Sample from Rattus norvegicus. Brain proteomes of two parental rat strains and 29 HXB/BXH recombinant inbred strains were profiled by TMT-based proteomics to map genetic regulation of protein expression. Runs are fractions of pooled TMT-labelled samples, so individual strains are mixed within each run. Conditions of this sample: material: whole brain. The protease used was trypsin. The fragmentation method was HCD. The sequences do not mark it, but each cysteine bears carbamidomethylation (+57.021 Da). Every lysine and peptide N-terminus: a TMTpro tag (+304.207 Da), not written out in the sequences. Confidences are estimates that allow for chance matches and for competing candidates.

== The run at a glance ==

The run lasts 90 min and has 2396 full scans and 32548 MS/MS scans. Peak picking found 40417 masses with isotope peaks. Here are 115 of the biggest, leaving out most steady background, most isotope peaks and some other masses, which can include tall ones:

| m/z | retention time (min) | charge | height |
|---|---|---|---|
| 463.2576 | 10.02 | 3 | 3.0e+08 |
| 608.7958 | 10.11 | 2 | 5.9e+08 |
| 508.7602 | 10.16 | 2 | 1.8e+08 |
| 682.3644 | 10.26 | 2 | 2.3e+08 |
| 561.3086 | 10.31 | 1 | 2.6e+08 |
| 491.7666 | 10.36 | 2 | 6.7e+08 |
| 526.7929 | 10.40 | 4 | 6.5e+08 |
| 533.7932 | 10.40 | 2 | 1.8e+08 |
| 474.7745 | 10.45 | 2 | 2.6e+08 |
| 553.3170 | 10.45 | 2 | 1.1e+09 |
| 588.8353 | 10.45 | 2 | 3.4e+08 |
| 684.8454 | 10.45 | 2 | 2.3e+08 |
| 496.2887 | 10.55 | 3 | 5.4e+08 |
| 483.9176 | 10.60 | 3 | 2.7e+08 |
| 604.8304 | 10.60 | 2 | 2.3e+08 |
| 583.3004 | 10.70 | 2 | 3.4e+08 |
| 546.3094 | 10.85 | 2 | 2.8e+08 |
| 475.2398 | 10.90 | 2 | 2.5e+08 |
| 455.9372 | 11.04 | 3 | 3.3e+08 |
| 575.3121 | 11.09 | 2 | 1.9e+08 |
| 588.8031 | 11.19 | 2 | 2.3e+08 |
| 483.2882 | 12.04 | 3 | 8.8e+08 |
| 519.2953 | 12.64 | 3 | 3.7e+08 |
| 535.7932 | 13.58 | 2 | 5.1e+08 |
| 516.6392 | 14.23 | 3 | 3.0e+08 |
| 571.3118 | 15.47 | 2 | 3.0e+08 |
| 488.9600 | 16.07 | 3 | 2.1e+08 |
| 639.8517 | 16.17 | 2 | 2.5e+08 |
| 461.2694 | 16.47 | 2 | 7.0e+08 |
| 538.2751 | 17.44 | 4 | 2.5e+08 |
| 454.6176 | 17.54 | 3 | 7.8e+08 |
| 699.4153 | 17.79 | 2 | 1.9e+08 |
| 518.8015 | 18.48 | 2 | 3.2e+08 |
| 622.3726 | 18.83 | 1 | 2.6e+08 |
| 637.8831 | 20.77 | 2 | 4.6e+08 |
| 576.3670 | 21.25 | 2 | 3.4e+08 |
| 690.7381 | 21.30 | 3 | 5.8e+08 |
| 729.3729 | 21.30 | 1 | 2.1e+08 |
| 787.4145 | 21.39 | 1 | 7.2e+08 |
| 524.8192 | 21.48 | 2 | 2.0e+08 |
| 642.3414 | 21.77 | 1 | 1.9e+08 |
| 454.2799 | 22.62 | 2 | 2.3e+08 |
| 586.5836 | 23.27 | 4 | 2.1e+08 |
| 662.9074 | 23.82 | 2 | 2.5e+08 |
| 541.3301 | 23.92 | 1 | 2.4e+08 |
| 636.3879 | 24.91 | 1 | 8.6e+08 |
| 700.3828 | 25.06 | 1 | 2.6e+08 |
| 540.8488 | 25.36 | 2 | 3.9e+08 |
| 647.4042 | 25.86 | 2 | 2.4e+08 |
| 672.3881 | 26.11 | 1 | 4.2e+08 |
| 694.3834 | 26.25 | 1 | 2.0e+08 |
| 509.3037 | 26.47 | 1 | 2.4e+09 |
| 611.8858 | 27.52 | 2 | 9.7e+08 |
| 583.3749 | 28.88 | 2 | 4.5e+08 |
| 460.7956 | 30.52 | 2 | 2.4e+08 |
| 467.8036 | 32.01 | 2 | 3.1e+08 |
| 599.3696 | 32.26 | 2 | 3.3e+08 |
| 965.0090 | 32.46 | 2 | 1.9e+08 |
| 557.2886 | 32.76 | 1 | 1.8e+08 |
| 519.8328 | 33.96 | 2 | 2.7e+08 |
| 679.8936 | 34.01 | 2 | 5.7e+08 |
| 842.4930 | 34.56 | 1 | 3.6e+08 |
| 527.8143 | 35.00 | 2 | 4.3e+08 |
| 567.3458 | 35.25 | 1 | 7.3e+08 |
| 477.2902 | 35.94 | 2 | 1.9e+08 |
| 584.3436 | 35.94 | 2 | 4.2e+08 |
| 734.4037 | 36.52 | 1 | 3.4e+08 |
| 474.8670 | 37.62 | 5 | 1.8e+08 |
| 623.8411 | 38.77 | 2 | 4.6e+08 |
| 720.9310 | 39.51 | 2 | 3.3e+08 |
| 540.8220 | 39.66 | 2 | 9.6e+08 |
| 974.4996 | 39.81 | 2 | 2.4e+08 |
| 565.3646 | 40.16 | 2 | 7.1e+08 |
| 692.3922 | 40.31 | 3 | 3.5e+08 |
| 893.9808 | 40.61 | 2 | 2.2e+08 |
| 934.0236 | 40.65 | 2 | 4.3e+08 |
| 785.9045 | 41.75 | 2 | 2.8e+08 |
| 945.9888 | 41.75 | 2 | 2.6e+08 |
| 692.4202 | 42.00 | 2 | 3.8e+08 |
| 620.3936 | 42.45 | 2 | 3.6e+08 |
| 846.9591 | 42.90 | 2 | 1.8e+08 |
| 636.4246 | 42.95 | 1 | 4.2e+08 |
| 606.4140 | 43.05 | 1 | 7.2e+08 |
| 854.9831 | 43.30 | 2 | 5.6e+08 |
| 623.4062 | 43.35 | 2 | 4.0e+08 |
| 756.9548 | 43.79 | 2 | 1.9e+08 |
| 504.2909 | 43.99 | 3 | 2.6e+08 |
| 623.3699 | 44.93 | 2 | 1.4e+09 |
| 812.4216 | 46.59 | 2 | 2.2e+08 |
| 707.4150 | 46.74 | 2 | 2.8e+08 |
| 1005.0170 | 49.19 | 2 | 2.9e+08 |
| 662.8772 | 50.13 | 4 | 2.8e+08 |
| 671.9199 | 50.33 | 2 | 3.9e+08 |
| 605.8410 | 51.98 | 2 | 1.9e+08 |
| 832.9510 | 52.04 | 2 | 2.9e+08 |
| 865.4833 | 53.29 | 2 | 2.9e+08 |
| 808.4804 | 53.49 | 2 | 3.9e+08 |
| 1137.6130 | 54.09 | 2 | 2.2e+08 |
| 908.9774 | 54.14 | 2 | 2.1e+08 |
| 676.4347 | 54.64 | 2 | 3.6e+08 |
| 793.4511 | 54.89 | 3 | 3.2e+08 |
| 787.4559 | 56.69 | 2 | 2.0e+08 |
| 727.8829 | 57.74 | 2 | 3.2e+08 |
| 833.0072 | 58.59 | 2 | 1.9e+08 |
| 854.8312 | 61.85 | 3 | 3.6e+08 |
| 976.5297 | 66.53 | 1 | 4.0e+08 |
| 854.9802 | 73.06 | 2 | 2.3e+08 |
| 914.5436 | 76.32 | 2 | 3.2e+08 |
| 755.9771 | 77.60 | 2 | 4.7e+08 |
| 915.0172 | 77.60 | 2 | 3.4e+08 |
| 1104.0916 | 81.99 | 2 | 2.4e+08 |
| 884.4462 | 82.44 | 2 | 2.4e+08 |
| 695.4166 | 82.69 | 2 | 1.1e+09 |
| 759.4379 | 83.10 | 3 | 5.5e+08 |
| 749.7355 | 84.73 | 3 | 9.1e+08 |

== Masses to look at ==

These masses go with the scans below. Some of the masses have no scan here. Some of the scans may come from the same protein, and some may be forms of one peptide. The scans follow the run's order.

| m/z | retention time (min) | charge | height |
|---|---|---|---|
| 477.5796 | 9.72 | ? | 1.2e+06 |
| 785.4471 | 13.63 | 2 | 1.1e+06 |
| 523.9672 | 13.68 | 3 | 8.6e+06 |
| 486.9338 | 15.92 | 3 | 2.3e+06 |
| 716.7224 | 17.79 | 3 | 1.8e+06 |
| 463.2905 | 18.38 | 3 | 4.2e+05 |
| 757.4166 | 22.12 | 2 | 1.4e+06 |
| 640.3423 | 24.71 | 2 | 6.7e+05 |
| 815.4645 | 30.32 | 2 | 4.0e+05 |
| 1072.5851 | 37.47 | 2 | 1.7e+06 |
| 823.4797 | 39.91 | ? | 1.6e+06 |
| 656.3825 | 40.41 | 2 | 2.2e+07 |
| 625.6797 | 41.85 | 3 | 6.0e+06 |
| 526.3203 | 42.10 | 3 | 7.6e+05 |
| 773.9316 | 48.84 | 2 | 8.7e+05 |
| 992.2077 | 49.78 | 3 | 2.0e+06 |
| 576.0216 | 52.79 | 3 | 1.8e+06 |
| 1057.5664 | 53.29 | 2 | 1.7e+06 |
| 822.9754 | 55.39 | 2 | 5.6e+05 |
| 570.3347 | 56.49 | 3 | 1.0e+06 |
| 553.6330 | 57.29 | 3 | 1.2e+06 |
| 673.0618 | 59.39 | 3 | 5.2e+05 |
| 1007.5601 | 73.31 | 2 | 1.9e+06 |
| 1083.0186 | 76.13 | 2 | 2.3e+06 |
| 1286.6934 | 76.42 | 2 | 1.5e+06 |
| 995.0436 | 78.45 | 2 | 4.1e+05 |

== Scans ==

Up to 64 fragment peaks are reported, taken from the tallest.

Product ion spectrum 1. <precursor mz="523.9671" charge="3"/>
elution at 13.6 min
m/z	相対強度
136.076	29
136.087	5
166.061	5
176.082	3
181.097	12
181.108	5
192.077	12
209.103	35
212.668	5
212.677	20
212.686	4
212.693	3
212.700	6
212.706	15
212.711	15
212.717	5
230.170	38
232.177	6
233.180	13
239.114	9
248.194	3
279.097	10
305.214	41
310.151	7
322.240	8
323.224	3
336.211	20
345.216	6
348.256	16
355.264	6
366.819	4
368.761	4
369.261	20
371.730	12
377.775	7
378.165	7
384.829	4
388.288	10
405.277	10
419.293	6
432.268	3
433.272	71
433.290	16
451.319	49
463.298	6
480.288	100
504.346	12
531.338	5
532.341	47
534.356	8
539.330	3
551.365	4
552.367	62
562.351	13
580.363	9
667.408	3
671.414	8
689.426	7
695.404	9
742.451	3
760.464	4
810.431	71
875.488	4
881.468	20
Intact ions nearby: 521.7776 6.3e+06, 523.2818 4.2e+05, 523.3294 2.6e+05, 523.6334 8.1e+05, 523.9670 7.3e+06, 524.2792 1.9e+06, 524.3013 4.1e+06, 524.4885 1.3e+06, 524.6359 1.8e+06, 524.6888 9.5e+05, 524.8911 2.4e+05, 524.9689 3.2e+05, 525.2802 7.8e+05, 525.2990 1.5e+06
Peptide: QVYDAHTK (99%)
Source protein: Caveolin-1 (Cav1, P41350)
Matched peaks: imm Y = 136.076; internal AH-CO = 181.108; internal AH = 209.103; internal HT = 239.114; internal YD = 279.097; tag ion = 305.214; internal AHT = 310.151; y3-H2O++ = 336.211; y3++ = 345.216; y4-H2O++ = 371.730; internal VYD = 378.165; a1+ = 405.277; b1+ = 433.272; y1+ = 451.319; a2+ = 504.346; b2+ = 532.341; y2-H2O+ = 534.356; y2+ = 552.367; a3+ = 667.408; y3-H2O+ = 671.414; y3+ = 689.426; b3+ = 695.404; y4-H2O+ = 742.451; y4+ = 760.464; b4+ = 810.431; y5+ = 875.488; b5+ = 881.468

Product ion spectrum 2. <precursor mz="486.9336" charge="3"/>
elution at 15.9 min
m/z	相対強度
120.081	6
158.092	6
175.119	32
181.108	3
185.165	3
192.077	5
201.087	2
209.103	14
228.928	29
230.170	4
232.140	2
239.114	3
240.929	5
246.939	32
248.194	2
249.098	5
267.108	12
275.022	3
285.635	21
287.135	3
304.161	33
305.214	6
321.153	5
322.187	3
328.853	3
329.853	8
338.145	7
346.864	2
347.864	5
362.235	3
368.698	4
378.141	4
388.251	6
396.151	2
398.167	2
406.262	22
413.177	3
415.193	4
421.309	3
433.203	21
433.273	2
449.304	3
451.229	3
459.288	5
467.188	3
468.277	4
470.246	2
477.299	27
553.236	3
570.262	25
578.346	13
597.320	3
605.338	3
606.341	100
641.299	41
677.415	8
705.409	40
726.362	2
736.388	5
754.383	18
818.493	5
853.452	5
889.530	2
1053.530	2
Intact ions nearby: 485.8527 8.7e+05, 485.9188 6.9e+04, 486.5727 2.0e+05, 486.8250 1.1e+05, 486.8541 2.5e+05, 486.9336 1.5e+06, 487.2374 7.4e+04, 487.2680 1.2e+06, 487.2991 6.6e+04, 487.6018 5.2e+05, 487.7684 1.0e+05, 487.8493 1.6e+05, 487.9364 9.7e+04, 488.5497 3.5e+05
Peptide: TAEVLAHEER (99%)
Source protein: Tuftelin-interacting protein 11 (Tfip11, Q5U2Y6)
Matched peaks: y1-NH3+ = 158.092; y1+ = 175.119; internal AH-CO = 181.108; internal AE = 201.087; internal AH = 209.103; internal HE-CO = 239.114; internal HE-H2O = 249.098; internal HE = 267.108; y4++ = 285.635; y2-NH3+ = 287.135; y2+ = 304.161; tag ion = 305.214; y5++ = 321.153; internal LAH = 322.187; internal AHE = 338.145; internal HEE-H2O = 378.141; internal HEE = 396.151; b1+ = 406.262; y3-H2O+ = 415.193; y3+ = 433.203; a2+ = 449.304; internal LAHE = 451.229; b2-H2O+ = 459.288; internal AHEE = 467.188; b2+ = 477.299; y4-NH3+ = 553.236; y4+ = 570.262; a3+ = 578.346; b3+ = 606.341; y5+ = 641.299; a4+ = 677.415; b4+ = 705.409; y6+ = 754.383; b5+ = 818.493; y7+ = 853.452; b6+ = 889.530; y9+ = 1053.530

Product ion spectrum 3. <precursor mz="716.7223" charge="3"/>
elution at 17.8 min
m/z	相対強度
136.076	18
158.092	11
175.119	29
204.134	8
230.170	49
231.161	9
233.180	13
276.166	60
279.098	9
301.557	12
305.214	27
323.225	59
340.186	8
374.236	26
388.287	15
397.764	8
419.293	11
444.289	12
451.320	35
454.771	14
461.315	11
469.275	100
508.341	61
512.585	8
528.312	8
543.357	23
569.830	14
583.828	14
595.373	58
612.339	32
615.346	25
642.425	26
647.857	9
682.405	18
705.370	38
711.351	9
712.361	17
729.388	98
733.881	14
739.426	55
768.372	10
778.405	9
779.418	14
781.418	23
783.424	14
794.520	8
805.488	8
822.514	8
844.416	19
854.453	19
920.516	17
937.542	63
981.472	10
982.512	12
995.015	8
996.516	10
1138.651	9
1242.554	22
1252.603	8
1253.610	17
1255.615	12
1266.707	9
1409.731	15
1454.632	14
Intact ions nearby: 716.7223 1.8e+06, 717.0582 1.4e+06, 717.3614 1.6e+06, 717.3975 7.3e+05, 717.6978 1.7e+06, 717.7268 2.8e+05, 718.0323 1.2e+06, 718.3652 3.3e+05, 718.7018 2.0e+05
Peptide: RVVYDTQGADGSSGK (99%)
Source protein: Ras-related protein Rab-27B (Rab27b, Q99P74)
Matched peaks: imm Y = 136.076; b1++ = 231.161; internal YD = 279.098; tag ion = 305.214; y1+ = 451.320; b1+ = 461.315; b5++ = 469.275; y2+ = 508.341; b2-NH3+ = 543.357; b7++ = 583.828; y3+ = 595.373; b8++ = 612.339; b3-NH3+ = 642.425; b9++ = 647.857; y4+ = 682.405; b10++ = 705.370; b11++ = 733.881; y5+ = 739.426; a4+ = 794.520; b4-NH3+ = 805.488; b4+ = 822.514; y6+ = 854.453; b5-NH3+ = 920.516; b5+ = 937.542; y8+ = 982.512; b10+ = 1409.731

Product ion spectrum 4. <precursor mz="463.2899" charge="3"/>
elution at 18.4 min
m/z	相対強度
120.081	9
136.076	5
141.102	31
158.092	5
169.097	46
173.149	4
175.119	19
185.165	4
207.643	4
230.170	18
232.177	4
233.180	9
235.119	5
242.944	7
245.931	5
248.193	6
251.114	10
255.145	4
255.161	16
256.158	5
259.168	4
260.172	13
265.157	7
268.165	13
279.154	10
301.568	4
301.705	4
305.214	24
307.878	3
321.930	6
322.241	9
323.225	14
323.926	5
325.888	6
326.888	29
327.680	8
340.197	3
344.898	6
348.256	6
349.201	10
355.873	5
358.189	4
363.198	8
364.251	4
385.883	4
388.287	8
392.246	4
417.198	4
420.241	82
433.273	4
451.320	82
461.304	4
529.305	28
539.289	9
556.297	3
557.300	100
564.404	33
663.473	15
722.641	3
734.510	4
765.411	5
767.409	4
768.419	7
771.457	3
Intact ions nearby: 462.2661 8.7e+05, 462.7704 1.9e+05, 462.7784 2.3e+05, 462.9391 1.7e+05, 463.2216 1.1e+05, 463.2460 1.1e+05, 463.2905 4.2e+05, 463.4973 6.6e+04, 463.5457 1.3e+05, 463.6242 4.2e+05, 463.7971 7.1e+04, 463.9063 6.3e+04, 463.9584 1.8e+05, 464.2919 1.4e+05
Peptide: DHPAVIK (99%)
Source protein: CAAX prenyl protease 2 (Rce1, B0BMW8)
Matched peaks: internal PA-CO = 141.102; internal PA = 169.097; internal HP = 235.119; internal PAV = 268.165; b2++ = 279.154; tag ion = 305.214; b3++ = 327.680; b4++ = 363.198; a1+ = 392.246; b1+ = 420.241; y1+ = 451.320; a2+ = 529.305; b2-H2O+ = 539.289; b2+ = 557.300; y2+ = 564.404; y3+ = 663.473; y4+ = 734.510

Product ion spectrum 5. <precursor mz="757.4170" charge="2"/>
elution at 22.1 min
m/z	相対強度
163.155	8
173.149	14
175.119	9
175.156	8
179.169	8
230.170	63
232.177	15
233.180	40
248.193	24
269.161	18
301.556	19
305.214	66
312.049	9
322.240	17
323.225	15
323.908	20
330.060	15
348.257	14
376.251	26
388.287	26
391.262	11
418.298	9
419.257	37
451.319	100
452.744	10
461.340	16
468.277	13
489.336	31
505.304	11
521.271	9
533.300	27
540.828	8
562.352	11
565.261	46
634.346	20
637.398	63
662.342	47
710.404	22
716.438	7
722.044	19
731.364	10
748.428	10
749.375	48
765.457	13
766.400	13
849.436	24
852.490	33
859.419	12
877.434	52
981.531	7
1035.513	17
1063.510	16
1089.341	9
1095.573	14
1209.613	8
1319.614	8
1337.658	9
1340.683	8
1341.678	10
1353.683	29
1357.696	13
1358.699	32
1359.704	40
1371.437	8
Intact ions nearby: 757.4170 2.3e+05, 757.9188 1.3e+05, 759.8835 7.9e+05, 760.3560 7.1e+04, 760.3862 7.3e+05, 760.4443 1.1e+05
Peptide: NNESQWK (99%)
Source protein: Ubiquitin conjugation factor E4 (Ube4b, A0A8I6GAW9)
Matched peaks: tag ion = 305.214; a1+ = 391.262; b1+ = 419.257; y1+ = 451.319; a2+ = 505.304; b2+ = 533.300; a3+ = 634.346; y2+ = 637.398; b3+ = 662.342; b4-H2O+ = 731.364; y3-NH3+ = 748.428; b4+ = 749.375; y3+ = 765.457; a5+ = 849.436; y4+ = 852.490; b5-H2O+ = 859.419; b5+ = 877.434; y5+ = 981.531; a6+ = 1035.513; b6+ = 1063.510; y6+ = 1095.573

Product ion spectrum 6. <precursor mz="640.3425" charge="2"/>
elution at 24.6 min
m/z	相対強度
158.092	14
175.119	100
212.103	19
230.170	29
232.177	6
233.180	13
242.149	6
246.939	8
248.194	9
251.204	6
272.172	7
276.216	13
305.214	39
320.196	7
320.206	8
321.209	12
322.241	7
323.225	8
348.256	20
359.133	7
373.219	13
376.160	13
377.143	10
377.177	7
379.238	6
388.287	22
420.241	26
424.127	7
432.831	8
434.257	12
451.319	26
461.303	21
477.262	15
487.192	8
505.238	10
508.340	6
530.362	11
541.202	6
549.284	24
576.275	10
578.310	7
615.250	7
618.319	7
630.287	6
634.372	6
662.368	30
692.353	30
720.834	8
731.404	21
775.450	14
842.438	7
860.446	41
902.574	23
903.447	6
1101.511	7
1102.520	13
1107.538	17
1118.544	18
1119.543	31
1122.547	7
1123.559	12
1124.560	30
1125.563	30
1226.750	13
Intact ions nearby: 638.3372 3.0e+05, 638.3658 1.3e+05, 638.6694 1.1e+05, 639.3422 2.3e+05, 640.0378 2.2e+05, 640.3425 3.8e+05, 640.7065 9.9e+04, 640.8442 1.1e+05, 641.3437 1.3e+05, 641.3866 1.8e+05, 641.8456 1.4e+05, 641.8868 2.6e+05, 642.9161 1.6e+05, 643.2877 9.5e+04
Peptide: DELLQSDR (99%)
Source protein: Chitobiosyldiphosphodolichol beta-mannosyltransferase (Alg1, D4A5S6)
Matched peaks: y1-NH3+ = 158.092; y1+ = 175.119; tag ion = 305.214; y3+ = 377.177; b1+ = 420.241; y4+ = 505.238; b2+ = 549.284; y5+ = 618.319; a3+ = 634.372; b3+ = 662.368; y6+ = 731.404; b4+ = 775.450; y7-H2O+ = 842.438; y7+ = 860.446

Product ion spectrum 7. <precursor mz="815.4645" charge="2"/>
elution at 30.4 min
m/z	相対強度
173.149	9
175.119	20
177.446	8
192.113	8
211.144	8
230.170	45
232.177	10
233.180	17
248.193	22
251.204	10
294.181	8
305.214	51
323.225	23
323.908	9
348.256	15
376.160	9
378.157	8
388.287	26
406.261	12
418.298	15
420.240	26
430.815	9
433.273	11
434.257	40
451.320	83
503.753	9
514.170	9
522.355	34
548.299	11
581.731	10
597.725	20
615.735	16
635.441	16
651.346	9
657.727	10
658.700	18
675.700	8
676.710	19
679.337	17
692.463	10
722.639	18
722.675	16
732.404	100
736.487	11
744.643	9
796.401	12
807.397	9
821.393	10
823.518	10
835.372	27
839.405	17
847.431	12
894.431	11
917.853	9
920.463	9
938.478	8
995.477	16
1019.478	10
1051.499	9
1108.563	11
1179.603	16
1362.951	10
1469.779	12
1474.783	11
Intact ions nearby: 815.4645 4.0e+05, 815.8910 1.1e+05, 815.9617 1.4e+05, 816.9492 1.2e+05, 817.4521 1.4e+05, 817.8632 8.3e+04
Peptide: EMNQSTLAK (90%)
Source protein: DNA-binding protein SATB (Satb2, A6IP31)
Matched peaks: tag ion = 305.214; a1+ = 406.261; b1+ = 434.257; y1+ = 451.320; y2+ = 522.355; y3+ = 635.441; a3+ = 651.346; b3+ = 679.337; y4+ = 736.487; b4+ = 807.397; y5+ = 823.518; b5+ = 894.431; b6+ = 995.477; b7+ = 1108.563; b8+ = 1179.603

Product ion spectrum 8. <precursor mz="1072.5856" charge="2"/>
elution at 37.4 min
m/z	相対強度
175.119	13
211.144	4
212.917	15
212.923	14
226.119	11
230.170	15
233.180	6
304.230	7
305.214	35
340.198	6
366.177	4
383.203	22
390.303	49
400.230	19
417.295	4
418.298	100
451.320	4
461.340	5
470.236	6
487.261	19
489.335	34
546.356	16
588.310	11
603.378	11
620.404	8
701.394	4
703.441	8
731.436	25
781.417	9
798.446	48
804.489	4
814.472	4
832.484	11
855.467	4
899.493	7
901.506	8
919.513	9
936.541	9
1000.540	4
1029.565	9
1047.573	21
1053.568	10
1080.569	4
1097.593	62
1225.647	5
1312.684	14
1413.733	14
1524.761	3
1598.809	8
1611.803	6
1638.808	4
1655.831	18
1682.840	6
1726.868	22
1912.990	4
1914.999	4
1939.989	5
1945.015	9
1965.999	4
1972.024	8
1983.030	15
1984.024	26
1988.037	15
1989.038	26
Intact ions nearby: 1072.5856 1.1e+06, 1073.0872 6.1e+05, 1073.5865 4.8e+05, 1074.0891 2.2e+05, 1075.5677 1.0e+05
Peptide: LAGGQTSQPTTPLTSPQR (99%)
Source protein: Ubiquitin conjugation factor E4 (Ube4b, A0A8I6GAW9)
Matched peaks: y1+ = 175.119; internal PL = 211.144; internal QP = 226.119; tag ion = 305.214; y3-NH3+ = 383.203; a1+ = 390.303; y3+ = 400.230; b1+ = 418.298; a2+ = 461.340; y4-NH3+ = 470.236; y4+ = 487.261; b2+ = 489.335; b3+ = 546.356; y5+ = 588.310; b4+ = 603.378; y6+ = 701.394; a5+ = 703.441; b5+ = 731.436; y7-NH3+ = 781.417; y7+ = 798.446; a6+ = 804.489; b6-H2O+ = 814.472; b6+ = 832.484; y8+ = 899.493; b7-H2O+ = 901.506; b7+ = 919.513; y9+ = 1000.540; b8-H2O+ = 1029.565; b8+ = 1047.573; y10-NH3+ = 1080.569; y10+ = 1097.593; y11+ = 1225.647; y12+ = 1312.684; y13+ = 1413.733; y14-NH3+ = 1524.761; y15+ = 1598.809; y16-NH3+ = 1638.808; y16+ = 1655.831; y17+ = 1726.868

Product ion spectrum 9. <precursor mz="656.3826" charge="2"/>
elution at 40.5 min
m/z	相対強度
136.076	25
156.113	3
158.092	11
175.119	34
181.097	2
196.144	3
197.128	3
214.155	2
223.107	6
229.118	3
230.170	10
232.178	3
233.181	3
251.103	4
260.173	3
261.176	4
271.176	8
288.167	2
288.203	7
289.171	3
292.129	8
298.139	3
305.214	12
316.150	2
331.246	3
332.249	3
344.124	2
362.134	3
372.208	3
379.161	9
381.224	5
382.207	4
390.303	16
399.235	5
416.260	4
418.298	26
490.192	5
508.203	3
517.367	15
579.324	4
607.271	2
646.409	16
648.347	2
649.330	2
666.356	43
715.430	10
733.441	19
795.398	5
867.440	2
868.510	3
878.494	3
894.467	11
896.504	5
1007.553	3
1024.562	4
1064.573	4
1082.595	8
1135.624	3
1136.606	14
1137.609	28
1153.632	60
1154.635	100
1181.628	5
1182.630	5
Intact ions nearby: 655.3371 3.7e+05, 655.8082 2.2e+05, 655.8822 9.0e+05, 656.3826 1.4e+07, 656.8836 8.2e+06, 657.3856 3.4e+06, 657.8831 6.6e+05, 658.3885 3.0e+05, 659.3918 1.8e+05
Peptide: IVESYQIR (99%)
Source protein: Contactin-1 (Cntn1, Q63198)
Matched peaks: imm Y = 136.076; y1-NH3+ = 158.092; y1+ = 175.119; internal SY-CO = 223.107; internal VE = 229.118; internal SY = 251.103; y2-NH3+ = 271.176; y2+ = 288.203; internal YQ = 292.129; internal VES-H2O = 298.139; tag ion = 305.214; internal VES = 316.150; internal SYQ = 379.161; a1+ = 390.303; y3-NH3+ = 399.235; y3+ = 416.260; b1+ = 418.298; internal ESYQ = 508.203; b2+ = 517.367; y4+ = 579.324; b3+ = 646.409; y5-H2O+ = 648.347; y5-NH3+ = 649.330; y5+ = 666.356; b4-H2O+ = 715.430; b4+ = 733.441; y6+ = 795.398; a5+ = 868.510; b5-H2O+ = 878.494; y7+ = 894.467; b5+ = 896.504; b6+ = 1024.562

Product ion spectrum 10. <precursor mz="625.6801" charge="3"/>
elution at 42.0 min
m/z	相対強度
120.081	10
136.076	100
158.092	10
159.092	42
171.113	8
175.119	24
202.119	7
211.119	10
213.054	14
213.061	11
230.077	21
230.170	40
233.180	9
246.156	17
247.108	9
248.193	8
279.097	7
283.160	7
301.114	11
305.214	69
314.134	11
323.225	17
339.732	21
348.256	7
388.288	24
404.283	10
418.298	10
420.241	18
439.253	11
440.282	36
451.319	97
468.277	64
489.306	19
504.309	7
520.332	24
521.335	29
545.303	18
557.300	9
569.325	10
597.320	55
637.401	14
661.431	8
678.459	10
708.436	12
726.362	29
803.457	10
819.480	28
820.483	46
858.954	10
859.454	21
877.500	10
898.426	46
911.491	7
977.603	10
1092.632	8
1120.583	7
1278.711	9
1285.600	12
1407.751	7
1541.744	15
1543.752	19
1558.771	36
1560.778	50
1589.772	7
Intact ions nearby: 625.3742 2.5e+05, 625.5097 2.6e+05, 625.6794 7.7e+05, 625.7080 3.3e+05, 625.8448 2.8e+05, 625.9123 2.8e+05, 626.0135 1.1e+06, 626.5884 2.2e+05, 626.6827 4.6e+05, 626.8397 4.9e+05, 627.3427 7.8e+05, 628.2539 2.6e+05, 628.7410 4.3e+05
Peptide: YEWDVAEARK (99%)
Source protein: Elongation factor 2 (Eef2, P05197)
Matched peaks: imm Y = 136.076; imm W = 159.092; tag ion = 305.214; y3++ = 339.732; a1+ = 440.282; y1+ = 451.319; b1+ = 468.277; y6++ = 489.306; a2+ = 569.325; b2+ = 597.320; y3-NH3+ = 661.431; y3+ = 678.459; b4+ = 898.426; y6+ = 977.603; y7+ = 1092.632; y8+ = 1278.711; y9+ = 1407.751

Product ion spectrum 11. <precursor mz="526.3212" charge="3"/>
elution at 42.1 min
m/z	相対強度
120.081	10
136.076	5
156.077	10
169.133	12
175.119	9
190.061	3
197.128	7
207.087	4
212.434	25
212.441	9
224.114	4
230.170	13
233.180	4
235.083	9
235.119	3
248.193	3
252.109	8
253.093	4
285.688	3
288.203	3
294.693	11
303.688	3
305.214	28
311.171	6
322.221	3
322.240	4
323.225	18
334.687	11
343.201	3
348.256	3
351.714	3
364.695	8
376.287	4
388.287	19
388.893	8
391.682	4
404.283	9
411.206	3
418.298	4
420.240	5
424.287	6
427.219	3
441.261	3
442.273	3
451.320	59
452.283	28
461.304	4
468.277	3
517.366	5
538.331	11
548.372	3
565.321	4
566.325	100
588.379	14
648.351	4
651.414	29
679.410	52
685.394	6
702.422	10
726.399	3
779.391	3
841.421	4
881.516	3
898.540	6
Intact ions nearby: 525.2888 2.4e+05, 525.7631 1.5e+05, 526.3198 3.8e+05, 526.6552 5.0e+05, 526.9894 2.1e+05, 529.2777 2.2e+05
Peptide: FNIPVNHK (99%)
Source protein: Complement factor I (Cfi, Q9WUW3)
Matched peaks: imm F = 120.081; internal PV-CO = 169.133; internal PV = 197.128; internal NH-CO = 224.114; internal NH = 252.109; y2++ = 294.693; tag ion = 305.214; internal PVN = 311.171; y3-NH3++ = 343.201; y3++ = 351.714; a1+ = 424.287; y5-NH3++ = 441.261; y1+ = 451.320; b1+ = 452.283; a2+ = 538.331; b2+ = 566.325; y2+ = 588.379; a3+ = 651.414; b3+ = 679.410; y3-NH3+ = 685.394; y3+ = 702.422; y5-NH3+ = 881.516; y5+ = 898.540

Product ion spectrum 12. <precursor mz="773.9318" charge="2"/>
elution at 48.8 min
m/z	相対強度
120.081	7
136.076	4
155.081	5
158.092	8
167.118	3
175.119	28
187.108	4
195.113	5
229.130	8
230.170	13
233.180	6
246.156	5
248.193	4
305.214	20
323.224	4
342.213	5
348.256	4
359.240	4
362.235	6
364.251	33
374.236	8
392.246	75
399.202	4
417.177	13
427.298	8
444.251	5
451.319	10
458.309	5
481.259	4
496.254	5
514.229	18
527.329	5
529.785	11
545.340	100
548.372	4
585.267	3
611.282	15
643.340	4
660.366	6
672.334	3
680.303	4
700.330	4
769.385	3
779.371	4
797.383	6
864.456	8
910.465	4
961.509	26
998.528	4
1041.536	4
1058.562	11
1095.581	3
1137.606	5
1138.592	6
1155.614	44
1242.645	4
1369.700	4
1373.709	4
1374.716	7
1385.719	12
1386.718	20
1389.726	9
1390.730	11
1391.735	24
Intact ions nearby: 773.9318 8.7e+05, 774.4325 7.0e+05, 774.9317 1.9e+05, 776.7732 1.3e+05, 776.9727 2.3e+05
Peptide: SPPPGFDSVIAR (99%)
Source protein: Poly [ADP-ribose] polymerase (Parp3, A0A8I5ZLL0)
Matched peaks: imm F = 120.081; internal PG = 155.081; y1-NH3+ = 158.092; internal PP-CO = 167.118; y1+ = 175.119; internal SV = 187.108; internal PP = 195.113; y2-NH3+ = 229.130; y2+ = 246.156; tag ion = 305.214; y3-NH3+ = 342.213; y3+ = 359.240; a1+ = 364.251; b1+ = 392.246; internal PPGF = 399.202; internal PGFD = 417.177; y4+ = 458.309; y9++ = 481.259; internal PPPGF = 496.254; internal PPGFD = 514.229; y5-H2O+ = 527.329; y10++ = 529.785; y5+ = 545.340; internal PPPGFD = 611.282; y6-NH3+ = 643.340; y6+ = 660.366; y8+ = 864.456; y9+ = 961.509; y10-NH3+ = 1041.536; y10+ = 1058.562; y11-H2O+ = 1137.606; y11-NH3+ = 1138.592; y11+ = 1155.614

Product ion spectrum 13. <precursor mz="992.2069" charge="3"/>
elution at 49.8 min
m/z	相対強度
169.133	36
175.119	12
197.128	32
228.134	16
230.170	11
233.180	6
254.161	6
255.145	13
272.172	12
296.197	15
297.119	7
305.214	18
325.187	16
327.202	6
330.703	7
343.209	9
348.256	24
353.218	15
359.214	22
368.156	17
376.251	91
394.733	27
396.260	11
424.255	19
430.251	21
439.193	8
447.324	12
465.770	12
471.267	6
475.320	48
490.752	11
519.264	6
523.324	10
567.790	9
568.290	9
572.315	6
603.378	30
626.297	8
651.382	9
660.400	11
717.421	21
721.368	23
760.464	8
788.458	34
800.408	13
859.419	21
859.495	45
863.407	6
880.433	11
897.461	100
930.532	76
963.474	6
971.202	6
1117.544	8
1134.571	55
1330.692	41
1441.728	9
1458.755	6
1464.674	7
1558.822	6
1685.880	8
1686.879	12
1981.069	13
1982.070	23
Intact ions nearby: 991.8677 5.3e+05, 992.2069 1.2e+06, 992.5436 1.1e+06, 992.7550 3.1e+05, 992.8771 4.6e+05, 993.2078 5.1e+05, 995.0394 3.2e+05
Peptide: AVQGGAAAPVVGAVQPVPGM(ox)PPMTQAPR (98%)
Source protein: U1 small nuclear ribonucleoprotein A (Snrpa, A0A9K3Y6T2)
Matched peaks: internal PV-CO = 169.133; y1+ = 175.119; internal PV = 197.128; internal VQ = 228.134; y2-H2O+ = 254.161; y2-NH3+ = 255.145; y2+ = 272.172; internal PVV = 296.197; tag ion = 305.214; internal VQP = 325.187; internal VVGA = 327.202; y3+ = 343.209; a1+ = 348.256; internal PVVG = 353.218; b1+ = 376.251; internal VQPV = 424.255; a2+ = 447.324; y4+ = 471.267; b2+ = 475.320; internal PVVGAV = 523.324; y5+ = 572.315; b3+ = 603.378; internal PPMTQA = 626.297; b4+ = 660.400; b5+ = 717.421; a6+ = 760.464; b6+ = 788.458; y7+ = 800.408; b7+ = 859.495; y8-NH3+ = 880.433; y8+ = 897.461; b8+ = 930.532; y11-CH4SO+ = 1134.571; y13-CH4SO+ = 1330.692; y14-CH4SO+ = 1458.755; y17-CH4SO+ = 1685.880; y17-CH4SO+ 13C = 1686.879; y20-CH4SO+ = 1981.069; y20-CH4SO+ 13C = 1982.070

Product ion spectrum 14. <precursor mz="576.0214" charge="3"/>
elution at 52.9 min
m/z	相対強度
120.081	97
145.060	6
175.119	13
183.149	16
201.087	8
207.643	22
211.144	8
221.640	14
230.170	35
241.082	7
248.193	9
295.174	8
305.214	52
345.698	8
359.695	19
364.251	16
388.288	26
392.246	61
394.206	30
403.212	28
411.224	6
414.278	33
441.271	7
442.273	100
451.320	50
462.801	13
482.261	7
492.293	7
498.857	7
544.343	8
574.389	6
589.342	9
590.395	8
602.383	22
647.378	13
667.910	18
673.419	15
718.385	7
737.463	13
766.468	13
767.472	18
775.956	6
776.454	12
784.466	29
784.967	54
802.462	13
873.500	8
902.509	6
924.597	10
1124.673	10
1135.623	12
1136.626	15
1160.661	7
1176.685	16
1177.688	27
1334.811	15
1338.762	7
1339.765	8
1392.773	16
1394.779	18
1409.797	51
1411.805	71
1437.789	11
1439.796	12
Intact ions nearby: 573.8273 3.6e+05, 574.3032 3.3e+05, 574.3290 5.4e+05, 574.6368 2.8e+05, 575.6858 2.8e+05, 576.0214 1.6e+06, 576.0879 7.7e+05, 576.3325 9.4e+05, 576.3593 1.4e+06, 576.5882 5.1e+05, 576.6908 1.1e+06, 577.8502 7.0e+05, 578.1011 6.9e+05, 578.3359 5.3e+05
Peptide: SPIAEAVFRK (99%)
Source protein: Low molecular weight phosphotyrosine protein phosphatase (Acp1, P41498)
Matched peaks: imm F = 120.081; tag ion = 305.214; a1+ = 364.251; b1+ = 392.246; internal PIAE = 411.224; y1+ = 451.320; y5++ = 462.801; internal PIAEA = 482.261; a3+ = 574.389; y2-NH3+ = 590.395; b3+ = 602.383; y9++ = 667.910; b4+ = 673.419; y3-NH3+ = 737.463; b5+ = 802.462; b6+ = 873.500; y5+ = 924.597; y7+ = 1124.673; y9+ = 1334.811

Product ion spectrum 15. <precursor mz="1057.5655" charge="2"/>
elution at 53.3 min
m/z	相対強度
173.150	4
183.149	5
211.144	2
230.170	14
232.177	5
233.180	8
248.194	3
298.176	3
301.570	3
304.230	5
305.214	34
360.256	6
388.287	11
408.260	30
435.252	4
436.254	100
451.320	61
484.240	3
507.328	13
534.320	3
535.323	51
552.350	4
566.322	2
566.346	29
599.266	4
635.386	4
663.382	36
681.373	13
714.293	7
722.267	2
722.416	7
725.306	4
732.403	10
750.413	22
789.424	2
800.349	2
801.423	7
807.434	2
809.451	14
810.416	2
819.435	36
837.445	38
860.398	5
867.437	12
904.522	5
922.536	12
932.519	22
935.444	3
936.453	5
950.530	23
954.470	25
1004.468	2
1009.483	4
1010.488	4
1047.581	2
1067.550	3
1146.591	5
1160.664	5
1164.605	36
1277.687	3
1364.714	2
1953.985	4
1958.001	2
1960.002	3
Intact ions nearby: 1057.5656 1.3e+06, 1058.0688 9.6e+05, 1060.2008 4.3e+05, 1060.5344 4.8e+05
Peptide: MVQSSLPISGEDDK (99%)
Source protein: Coiled coil domain containing 88A (Ccdc88a, A0ABK0LW68)
Matched peaks: internal LP-CO = 183.149; internal LP = 211.144; internal SLP = 298.176; tag ion = 305.214; a1+ = 408.260; b1+ = 436.254; y1+ = 451.320; internal PISGE = 484.240; a2+ = 507.328; b2+ = 535.323; y2+ = 566.346; internal PISGED = 599.266; a3+ = 635.386; b3+ = 663.382; y3+ = 681.373; a4+ = 722.416; b4-H2O+ = 732.403; b4+ = 750.413; a5+ = 809.451; y4+ = 810.416; b5-H2O+ = 819.435; b5+ = 837.445; y5+ = 867.437; a6+ = 922.536; b6-H2O+ = 932.519; y6-H2O+ = 936.453; b6+ = 950.530; y6+ = 954.470; b7+ = 1047.581; y7+ = 1067.550; y8-H2O+ = 1146.591; b8+ = 1160.664; y8+ = 1164.605; y9+ = 1277.687; y10+ = 1364.714

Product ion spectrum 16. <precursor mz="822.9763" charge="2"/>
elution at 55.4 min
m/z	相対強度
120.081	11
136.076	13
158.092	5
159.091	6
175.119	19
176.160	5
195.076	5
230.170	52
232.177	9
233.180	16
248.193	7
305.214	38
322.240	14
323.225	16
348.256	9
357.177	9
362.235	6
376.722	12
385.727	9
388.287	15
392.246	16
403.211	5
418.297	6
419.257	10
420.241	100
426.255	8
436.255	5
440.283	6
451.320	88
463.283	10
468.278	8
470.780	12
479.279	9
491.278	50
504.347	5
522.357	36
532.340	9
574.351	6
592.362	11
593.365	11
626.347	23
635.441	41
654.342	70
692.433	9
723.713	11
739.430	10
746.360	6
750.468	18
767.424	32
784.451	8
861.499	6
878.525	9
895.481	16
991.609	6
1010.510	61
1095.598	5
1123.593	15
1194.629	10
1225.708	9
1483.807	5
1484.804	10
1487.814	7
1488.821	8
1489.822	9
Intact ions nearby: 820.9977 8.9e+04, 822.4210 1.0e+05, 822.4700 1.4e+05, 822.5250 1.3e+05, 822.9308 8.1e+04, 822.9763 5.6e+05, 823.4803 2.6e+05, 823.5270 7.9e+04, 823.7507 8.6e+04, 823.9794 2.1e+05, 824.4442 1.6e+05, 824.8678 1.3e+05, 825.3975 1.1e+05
Peptide: DAYLQDLAK (99%)
Source protein: Surfeit 6 (Surf6, Q5BJZ4)
Matched peaks: imm Y = 136.076; tag ion = 305.214; internal LQD = 357.177; a1+ = 392.246; b1+ = 420.241; y1+ = 451.320; a2+ = 463.283; b2+ = 491.278; y2-H2O+ = 504.347; y2+ = 522.357; a3+ = 626.347; y3+ = 635.441; b3+ = 654.342; a4+ = 739.430; y4+ = 750.468; b4+ = 767.424; y5-NH3+ = 861.499; y5+ = 878.525; b5+ = 895.481; y6+ = 991.609; b6+ = 1010.510; a7+ = 1095.598; b7+ = 1123.593; b8+ = 1194.629; y8+ = 1225.708

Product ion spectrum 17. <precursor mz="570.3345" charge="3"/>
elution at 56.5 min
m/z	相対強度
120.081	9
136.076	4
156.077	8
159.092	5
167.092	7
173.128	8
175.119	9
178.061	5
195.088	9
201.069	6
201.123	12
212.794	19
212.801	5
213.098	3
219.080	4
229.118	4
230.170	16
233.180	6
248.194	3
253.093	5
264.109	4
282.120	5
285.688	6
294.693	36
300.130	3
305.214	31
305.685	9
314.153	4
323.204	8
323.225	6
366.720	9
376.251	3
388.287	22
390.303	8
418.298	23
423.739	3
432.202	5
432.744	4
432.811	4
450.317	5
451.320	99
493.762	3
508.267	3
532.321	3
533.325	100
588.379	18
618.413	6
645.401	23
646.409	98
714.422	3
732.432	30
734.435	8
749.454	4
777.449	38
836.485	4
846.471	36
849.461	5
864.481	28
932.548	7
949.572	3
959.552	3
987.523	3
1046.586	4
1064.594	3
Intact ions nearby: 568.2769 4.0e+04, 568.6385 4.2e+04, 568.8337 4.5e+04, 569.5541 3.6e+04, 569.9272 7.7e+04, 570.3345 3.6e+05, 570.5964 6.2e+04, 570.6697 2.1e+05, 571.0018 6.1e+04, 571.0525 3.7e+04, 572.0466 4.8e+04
Peptide: IDLMSISGHK (99%)
Source protein: Cysteine desulfurase (Nfs1, Q99P39)
Matched peaks: internal GH-CO = 167.092; internal SI-CO = 173.128; internal GH = 195.088; internal MS-H2O = 201.069; internal SI = 201.123; internal MS = 219.080; internal DL = 229.118; internal SGH-H2O = 264.109; internal SGH = 282.120; y2++ = 294.693; tag ion = 305.214; y3++ = 323.204; y4++ = 366.720; a1+ = 390.303; b1+ = 418.298; y1+ = 451.320; b2+ = 533.325; y2+ = 588.379; a3+ = 618.413; y3+ = 645.401; b3+ = 646.409; y4-H2O+ = 714.422; y4+ = 732.432; a4+ = 749.454; b4+ = 777.449; a5+ = 836.485; b5-H2O+ = 846.471; b5+ = 864.481; y6+ = 932.548; b6-H2O+ = 959.552; b7-H2O+ = 1046.586; b7+ = 1064.594

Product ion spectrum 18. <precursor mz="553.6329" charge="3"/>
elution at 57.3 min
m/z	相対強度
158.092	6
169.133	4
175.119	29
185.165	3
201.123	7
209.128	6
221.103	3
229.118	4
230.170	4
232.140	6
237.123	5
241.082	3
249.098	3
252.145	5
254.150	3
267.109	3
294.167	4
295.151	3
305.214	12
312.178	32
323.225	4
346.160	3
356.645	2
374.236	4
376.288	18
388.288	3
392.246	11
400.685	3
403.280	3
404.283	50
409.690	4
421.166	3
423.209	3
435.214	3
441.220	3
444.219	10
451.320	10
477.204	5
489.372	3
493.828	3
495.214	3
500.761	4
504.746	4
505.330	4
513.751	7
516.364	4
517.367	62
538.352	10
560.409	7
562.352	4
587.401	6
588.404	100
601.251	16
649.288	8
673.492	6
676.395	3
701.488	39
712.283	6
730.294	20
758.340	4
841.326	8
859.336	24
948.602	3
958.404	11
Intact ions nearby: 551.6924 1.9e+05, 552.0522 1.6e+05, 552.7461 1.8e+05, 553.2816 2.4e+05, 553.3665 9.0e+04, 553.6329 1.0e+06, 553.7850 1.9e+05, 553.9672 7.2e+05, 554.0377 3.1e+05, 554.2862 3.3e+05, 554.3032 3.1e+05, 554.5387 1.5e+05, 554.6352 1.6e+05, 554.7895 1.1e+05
Peptide: VLALVEECEHR (99%)
Source protein: Tuftelin-interacting protein 11 (Tfip11, Q5U2Y6)
Matched peaks: y1-NH3+ = 158.092; y1+ = 175.119; internal VE-CO = 201.123; internal VE = 229.118; internal EH-H2O = 249.098; internal EH = 267.109; y2-H2O+ = 294.167; y2-NH3+ = 295.151; tag ion = 305.214; y2+ = 312.178; y5-H2O++ = 356.645; a1+ = 376.288; b1+ = 404.283; y6-H2O++ = 421.166; y3-H2O+ = 423.209; y3+ = 441.220; a2+ = 489.372; b2+ = 517.367; a3+ = 560.409; b3+ = 588.404; y4+ = 601.251; a4+ = 673.492; b4+ = 701.488; y5-H2O+ = 712.283; y5+ = 730.294; y6-H2O+ = 841.326; y6+ = 859.336; y7+ = 958.404

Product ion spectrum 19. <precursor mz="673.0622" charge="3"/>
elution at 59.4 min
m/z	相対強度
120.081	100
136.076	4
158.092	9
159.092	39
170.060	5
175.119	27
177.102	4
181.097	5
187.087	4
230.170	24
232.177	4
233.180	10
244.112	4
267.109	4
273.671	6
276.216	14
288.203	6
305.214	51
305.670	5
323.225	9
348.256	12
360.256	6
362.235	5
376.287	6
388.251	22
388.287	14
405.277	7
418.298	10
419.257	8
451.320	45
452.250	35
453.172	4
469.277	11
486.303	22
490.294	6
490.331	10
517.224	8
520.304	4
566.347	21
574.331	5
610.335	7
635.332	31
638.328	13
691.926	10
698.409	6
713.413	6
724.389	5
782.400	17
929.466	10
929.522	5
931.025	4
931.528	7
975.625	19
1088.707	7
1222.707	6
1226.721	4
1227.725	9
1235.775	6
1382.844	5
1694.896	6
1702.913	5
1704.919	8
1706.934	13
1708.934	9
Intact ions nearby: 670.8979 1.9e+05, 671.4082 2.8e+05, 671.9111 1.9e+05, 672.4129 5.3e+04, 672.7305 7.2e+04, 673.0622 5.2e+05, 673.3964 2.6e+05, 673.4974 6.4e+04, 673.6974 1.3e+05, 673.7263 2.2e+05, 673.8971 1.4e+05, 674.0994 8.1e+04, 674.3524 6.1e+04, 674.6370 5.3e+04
Peptide: NTDFFIGKPTLR (99%)
Source protein: Alpha-1,6-mannosylglycoprotein 6-beta-N-acetylglucosaminyltransferase A (Mgat5, Q08834)
Matched peaks: imm F = 120.081; y1-NH3+ = 158.092; y1+ = 175.119; y2+ = 288.203; tag ion = 305.214; b1+ = 419.257; y4-NH3+ = 469.277; y4+ = 486.303; b2+ = 520.304; b3+ = 635.332; y9++ = 691.926; b4+ = 782.400; b5+ = 929.466; y6+ = 975.625; y7+ = 1088.707; y8+ = 1235.775; y9+ = 1382.844

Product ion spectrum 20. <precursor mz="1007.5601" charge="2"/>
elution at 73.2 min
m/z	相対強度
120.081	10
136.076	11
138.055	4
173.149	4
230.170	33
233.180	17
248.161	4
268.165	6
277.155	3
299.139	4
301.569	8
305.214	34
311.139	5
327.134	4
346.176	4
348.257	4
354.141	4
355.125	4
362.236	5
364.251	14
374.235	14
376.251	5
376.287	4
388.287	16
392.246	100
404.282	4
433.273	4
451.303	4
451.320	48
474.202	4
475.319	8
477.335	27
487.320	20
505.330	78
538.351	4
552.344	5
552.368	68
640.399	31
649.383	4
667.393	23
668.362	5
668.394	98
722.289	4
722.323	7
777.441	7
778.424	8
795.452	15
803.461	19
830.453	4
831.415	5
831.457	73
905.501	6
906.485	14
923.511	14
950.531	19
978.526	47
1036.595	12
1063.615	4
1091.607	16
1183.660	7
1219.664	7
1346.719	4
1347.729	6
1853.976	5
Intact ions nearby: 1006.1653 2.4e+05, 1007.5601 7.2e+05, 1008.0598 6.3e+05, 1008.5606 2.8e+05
Peptide: SLYYFIQQDTK (99%)
Source protein: Annexin A2 (Anxa2, Q07936)
Matched peaks: imm F = 120.081; imm Y = 136.076; internal LY = 277.155; internal YY-CO = 299.139; tag ion = 305.214; internal YF = 311.139; internal YY = 327.134; a1+ = 364.251; b1+ = 392.246; y1+ = 451.320; internal YYF = 474.202; a2+ = 477.335; b2-H2O+ = 487.320; b2+ = 505.330; y2+ = 552.368; a3+ = 640.399; y3-H2O+ = 649.383; y3+ = 667.393; b3+ = 668.394; y4-H2O+ = 777.441; y4-NH3+ = 778.424; y4+ = 795.452; a4+ = 803.461; b4+ = 831.457; y5-H2O+ = 905.501; y5-NH3+ = 906.485; y5+ = 923.511; a5+ = 950.531; b5+ = 978.526; y6+ = 1036.595; a6+ = 1063.615; b6+ = 1091.607; y7+ = 1183.660; b7+ = 1219.664; y8+ = 1346.719; b8+ = 1347.729

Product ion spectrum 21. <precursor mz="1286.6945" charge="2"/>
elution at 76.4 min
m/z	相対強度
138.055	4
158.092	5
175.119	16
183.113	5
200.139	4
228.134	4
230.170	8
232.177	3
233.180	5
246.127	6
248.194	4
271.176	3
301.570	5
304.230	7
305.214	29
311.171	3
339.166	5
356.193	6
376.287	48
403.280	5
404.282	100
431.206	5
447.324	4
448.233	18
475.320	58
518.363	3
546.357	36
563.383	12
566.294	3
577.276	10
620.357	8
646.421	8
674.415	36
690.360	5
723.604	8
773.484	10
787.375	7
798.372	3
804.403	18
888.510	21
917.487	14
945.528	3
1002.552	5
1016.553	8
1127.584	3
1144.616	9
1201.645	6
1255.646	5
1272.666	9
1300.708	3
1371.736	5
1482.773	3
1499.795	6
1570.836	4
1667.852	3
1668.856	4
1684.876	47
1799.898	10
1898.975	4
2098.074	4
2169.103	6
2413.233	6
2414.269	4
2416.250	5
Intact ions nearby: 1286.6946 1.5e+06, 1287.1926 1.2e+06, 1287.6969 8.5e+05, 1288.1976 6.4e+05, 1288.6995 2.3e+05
Peptide: VAAQVDGGAQVQQVLNIECLR (99%)
Source protein: AP-2 complex subunit alpha (Ap2a1, A0A8I6A4J2)
Matched peaks: y1-NH3+ = 158.092; y1+ = 175.119; internal QV-CO = 200.139; internal QV = 228.134; y2-NH3+ = 271.176; tag ion = 305.214; internal QVQ = 356.193; a1+ = 376.287; b1+ = 404.282; y3-NH3+ = 431.206; a2+ = 447.324; y3+ = 448.233; b2+ = 475.320; a3+ = 518.363; b3+ = 546.357; y4+ = 577.276; a4+ = 646.421; b4+ = 674.415; y5+ = 690.360; b5+ = 773.484; y6-NH3+ = 787.375; y6+ = 804.403; b6+ = 888.510; y7+ = 917.487; b7+ = 945.528; b8+ = 1002.552; y8+ = 1016.553; y9-NH3+ = 1127.584; y9+ = 1144.616; b10+ = 1201.645; y10-NH3+ = 1255.646; y10+ = 1272.666; b11+ = 1300.708; y11+ = 1371.736; y12-NH3+ = 1482.773; y12+ = 1499.795; y13+ = 1570.836; y15-NH3+ = 1667.852; y15-NH3+ 13C = 1668.856; y15+ = 1684.876; y16+ = 1799.898; y17+ = 1898.975; y19+ = 2098.074; y20+ = 2169.103

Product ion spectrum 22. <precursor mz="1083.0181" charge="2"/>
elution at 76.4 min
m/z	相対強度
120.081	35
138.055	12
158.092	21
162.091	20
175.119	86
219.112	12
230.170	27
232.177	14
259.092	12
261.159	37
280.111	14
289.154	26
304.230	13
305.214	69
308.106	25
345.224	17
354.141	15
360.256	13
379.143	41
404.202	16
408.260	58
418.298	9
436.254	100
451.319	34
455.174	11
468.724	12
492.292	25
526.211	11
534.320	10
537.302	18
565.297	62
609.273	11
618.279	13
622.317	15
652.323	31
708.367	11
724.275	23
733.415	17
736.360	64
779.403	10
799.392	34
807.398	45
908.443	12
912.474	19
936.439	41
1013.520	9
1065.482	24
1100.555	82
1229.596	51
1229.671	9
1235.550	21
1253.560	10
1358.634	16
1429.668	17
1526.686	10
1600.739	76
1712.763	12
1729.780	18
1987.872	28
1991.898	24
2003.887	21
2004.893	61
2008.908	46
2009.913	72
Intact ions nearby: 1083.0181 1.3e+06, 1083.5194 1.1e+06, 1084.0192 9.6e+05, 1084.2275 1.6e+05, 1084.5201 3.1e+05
Peptide: MEGNAEESTLFCFAVR (99%)
Source protein: Clathrin heavy chain 1 (Cltc, P11442)
Matched peaks: imm F = 120.081; y1-NH3+ = 158.092; y1+ = 175.119; internal FA = 219.112; internal EE = 259.092; internal LF = 261.159; internal FC-CO = 280.111; tag ion = 305.214; internal FC = 308.106; y3+ = 345.224; internal CFA = 379.143; a1+ = 408.260; b1+ = 436.254; internal FCF = 455.174; y4+ = 492.292; internal FCFA = 526.211; a2+ = 537.302; b2+ = 565.297; b3+ = 622.317; y5+ = 652.323; a4+ = 708.367; b4+ = 736.360; a5+ = 779.403; y6+ = 799.392; b5+ = 807.398; a6+ = 908.443; y7+ = 912.474; b6+ = 936.439; y8+ = 1013.520; b7+ = 1065.482; y9+ = 1100.555; y10+ = 1229.596; b9-H2O+ = 1235.550; b9+ = 1253.560; y11+ = 1358.634; y12+ = 1429.668; y13-NH3+ = 1526.686; y14+ = 1600.739; y15-NH3+ = 1712.763; y15+ = 1729.780

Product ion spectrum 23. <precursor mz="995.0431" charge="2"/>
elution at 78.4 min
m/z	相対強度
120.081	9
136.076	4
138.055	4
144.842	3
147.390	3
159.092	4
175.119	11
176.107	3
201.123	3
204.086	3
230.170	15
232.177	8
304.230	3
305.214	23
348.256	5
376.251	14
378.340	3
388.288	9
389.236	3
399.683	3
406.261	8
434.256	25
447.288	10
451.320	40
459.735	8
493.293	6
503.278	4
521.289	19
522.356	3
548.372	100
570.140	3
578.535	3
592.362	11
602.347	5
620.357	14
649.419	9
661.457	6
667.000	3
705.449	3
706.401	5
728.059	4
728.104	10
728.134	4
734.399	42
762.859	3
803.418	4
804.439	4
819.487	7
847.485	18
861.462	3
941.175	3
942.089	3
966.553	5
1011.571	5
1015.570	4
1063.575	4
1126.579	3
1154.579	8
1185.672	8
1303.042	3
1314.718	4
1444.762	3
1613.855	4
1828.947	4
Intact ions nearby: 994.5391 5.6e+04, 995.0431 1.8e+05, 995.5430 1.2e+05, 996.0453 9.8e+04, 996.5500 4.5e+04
Peptide: ESVNLFCWTPK (99%)
Source protein: TBC1 domain containing kinase (Tbck, A0ABK0M685)
Matched peaks: imm F = 120.081; imm W = 159.092; tag ion = 305.214; a1+ = 406.261; b1+ = 434.256; y1+ = 451.320; a2+ = 493.293; b2-H2O+ = 503.278; b2+ = 521.289; y2+ = 548.372; a3+ = 592.362; b3-H2O+ = 602.347; b3+ = 620.357; y3+ = 649.419; a4+ = 706.401; b4+ = 734.399; a5+ = 819.487; b5+ = 847.485; b7+ = 1154.579

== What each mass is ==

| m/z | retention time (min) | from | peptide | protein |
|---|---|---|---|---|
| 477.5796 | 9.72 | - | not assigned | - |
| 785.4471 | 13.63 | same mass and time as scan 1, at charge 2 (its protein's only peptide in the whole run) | QVYDAHTK | Cav1 (rests on one peptide) |
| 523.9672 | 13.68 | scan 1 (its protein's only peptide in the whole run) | QVYDAHTK | Cav1 (rests on one peptide) |
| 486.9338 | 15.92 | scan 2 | TAEVLAHEER | Tfip11 |
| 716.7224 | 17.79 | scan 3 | RVVYDTQGADGSSGK | Rab27b |
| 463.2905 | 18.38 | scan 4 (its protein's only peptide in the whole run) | DHPAVIK | Rce1 (rests on one peptide) |
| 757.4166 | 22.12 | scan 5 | NNESQWK | Ube4b |
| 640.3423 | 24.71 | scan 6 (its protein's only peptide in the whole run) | DELLQSDR | Alg1 (rests on one peptide) |
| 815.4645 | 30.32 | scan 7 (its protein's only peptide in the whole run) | EMNQSTLAK | Satb2 (rests on one peptide) |
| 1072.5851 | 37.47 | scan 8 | LAGGQTSQPTTPLTSPQR | Ube4b |
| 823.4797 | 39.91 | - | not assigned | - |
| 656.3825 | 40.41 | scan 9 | IVESYQIR | Cntn1 |
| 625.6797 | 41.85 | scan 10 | YEWDVAEARK | Eef2 |
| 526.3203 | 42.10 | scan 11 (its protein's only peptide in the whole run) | FNIPVNHK | Cfi (rests on one peptide) |
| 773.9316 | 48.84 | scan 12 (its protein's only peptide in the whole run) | SPPPGFDSVIAR | Parp3 (rests on one peptide) |
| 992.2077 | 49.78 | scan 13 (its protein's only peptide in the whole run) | AVQGGAAAPVVGAVQPVPGM(ox)PPMTQAPR | Snrpa (rests on one peptide) |
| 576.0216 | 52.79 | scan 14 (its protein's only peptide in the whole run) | SPIAEAVFRK | Acp1 (rests on one peptide) |
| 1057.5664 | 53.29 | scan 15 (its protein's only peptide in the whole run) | MVQSSLPISGEDDK | Ccdc88a (rests on one peptide) |
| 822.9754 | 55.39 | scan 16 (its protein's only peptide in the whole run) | DAYLQDLAK | Surf6 (rests on one peptide) |
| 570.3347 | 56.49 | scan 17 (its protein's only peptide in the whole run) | IDLMSISGHK | Nfs1 (rests on one peptide) |
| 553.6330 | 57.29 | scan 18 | VLALVEECEHR | Tfip11 |
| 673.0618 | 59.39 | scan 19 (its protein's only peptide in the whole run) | NTDFFIGKPTLR | Mgat5 (rests on one peptide) |
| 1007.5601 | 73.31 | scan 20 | SLYYFIQQDTK | Anxa2 |
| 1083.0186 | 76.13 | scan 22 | MEGNAEESTLFCFAVR | Cltc |
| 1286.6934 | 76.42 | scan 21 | VAAQVDGGAQVQQVLNIECLR | Ap2a1 |
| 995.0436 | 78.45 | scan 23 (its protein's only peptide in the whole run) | ESVNLFCWTPK | Tbck (rests on one peptide) |

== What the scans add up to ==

- Scans 2 and 18: 2 peptides of Tuftelin-interacting protein 11 (Tfip11, Q5U2Y6). These scans cover residues 359-368 and 376-386 of its 837 residues.
- Scans 5 and 8: 2 peptides of Ubiquitin conjugation factor E4 (Ube4b, A0A8I6GAW9). These scans cover residues 17-34 and 881-887 of its 1388 residues.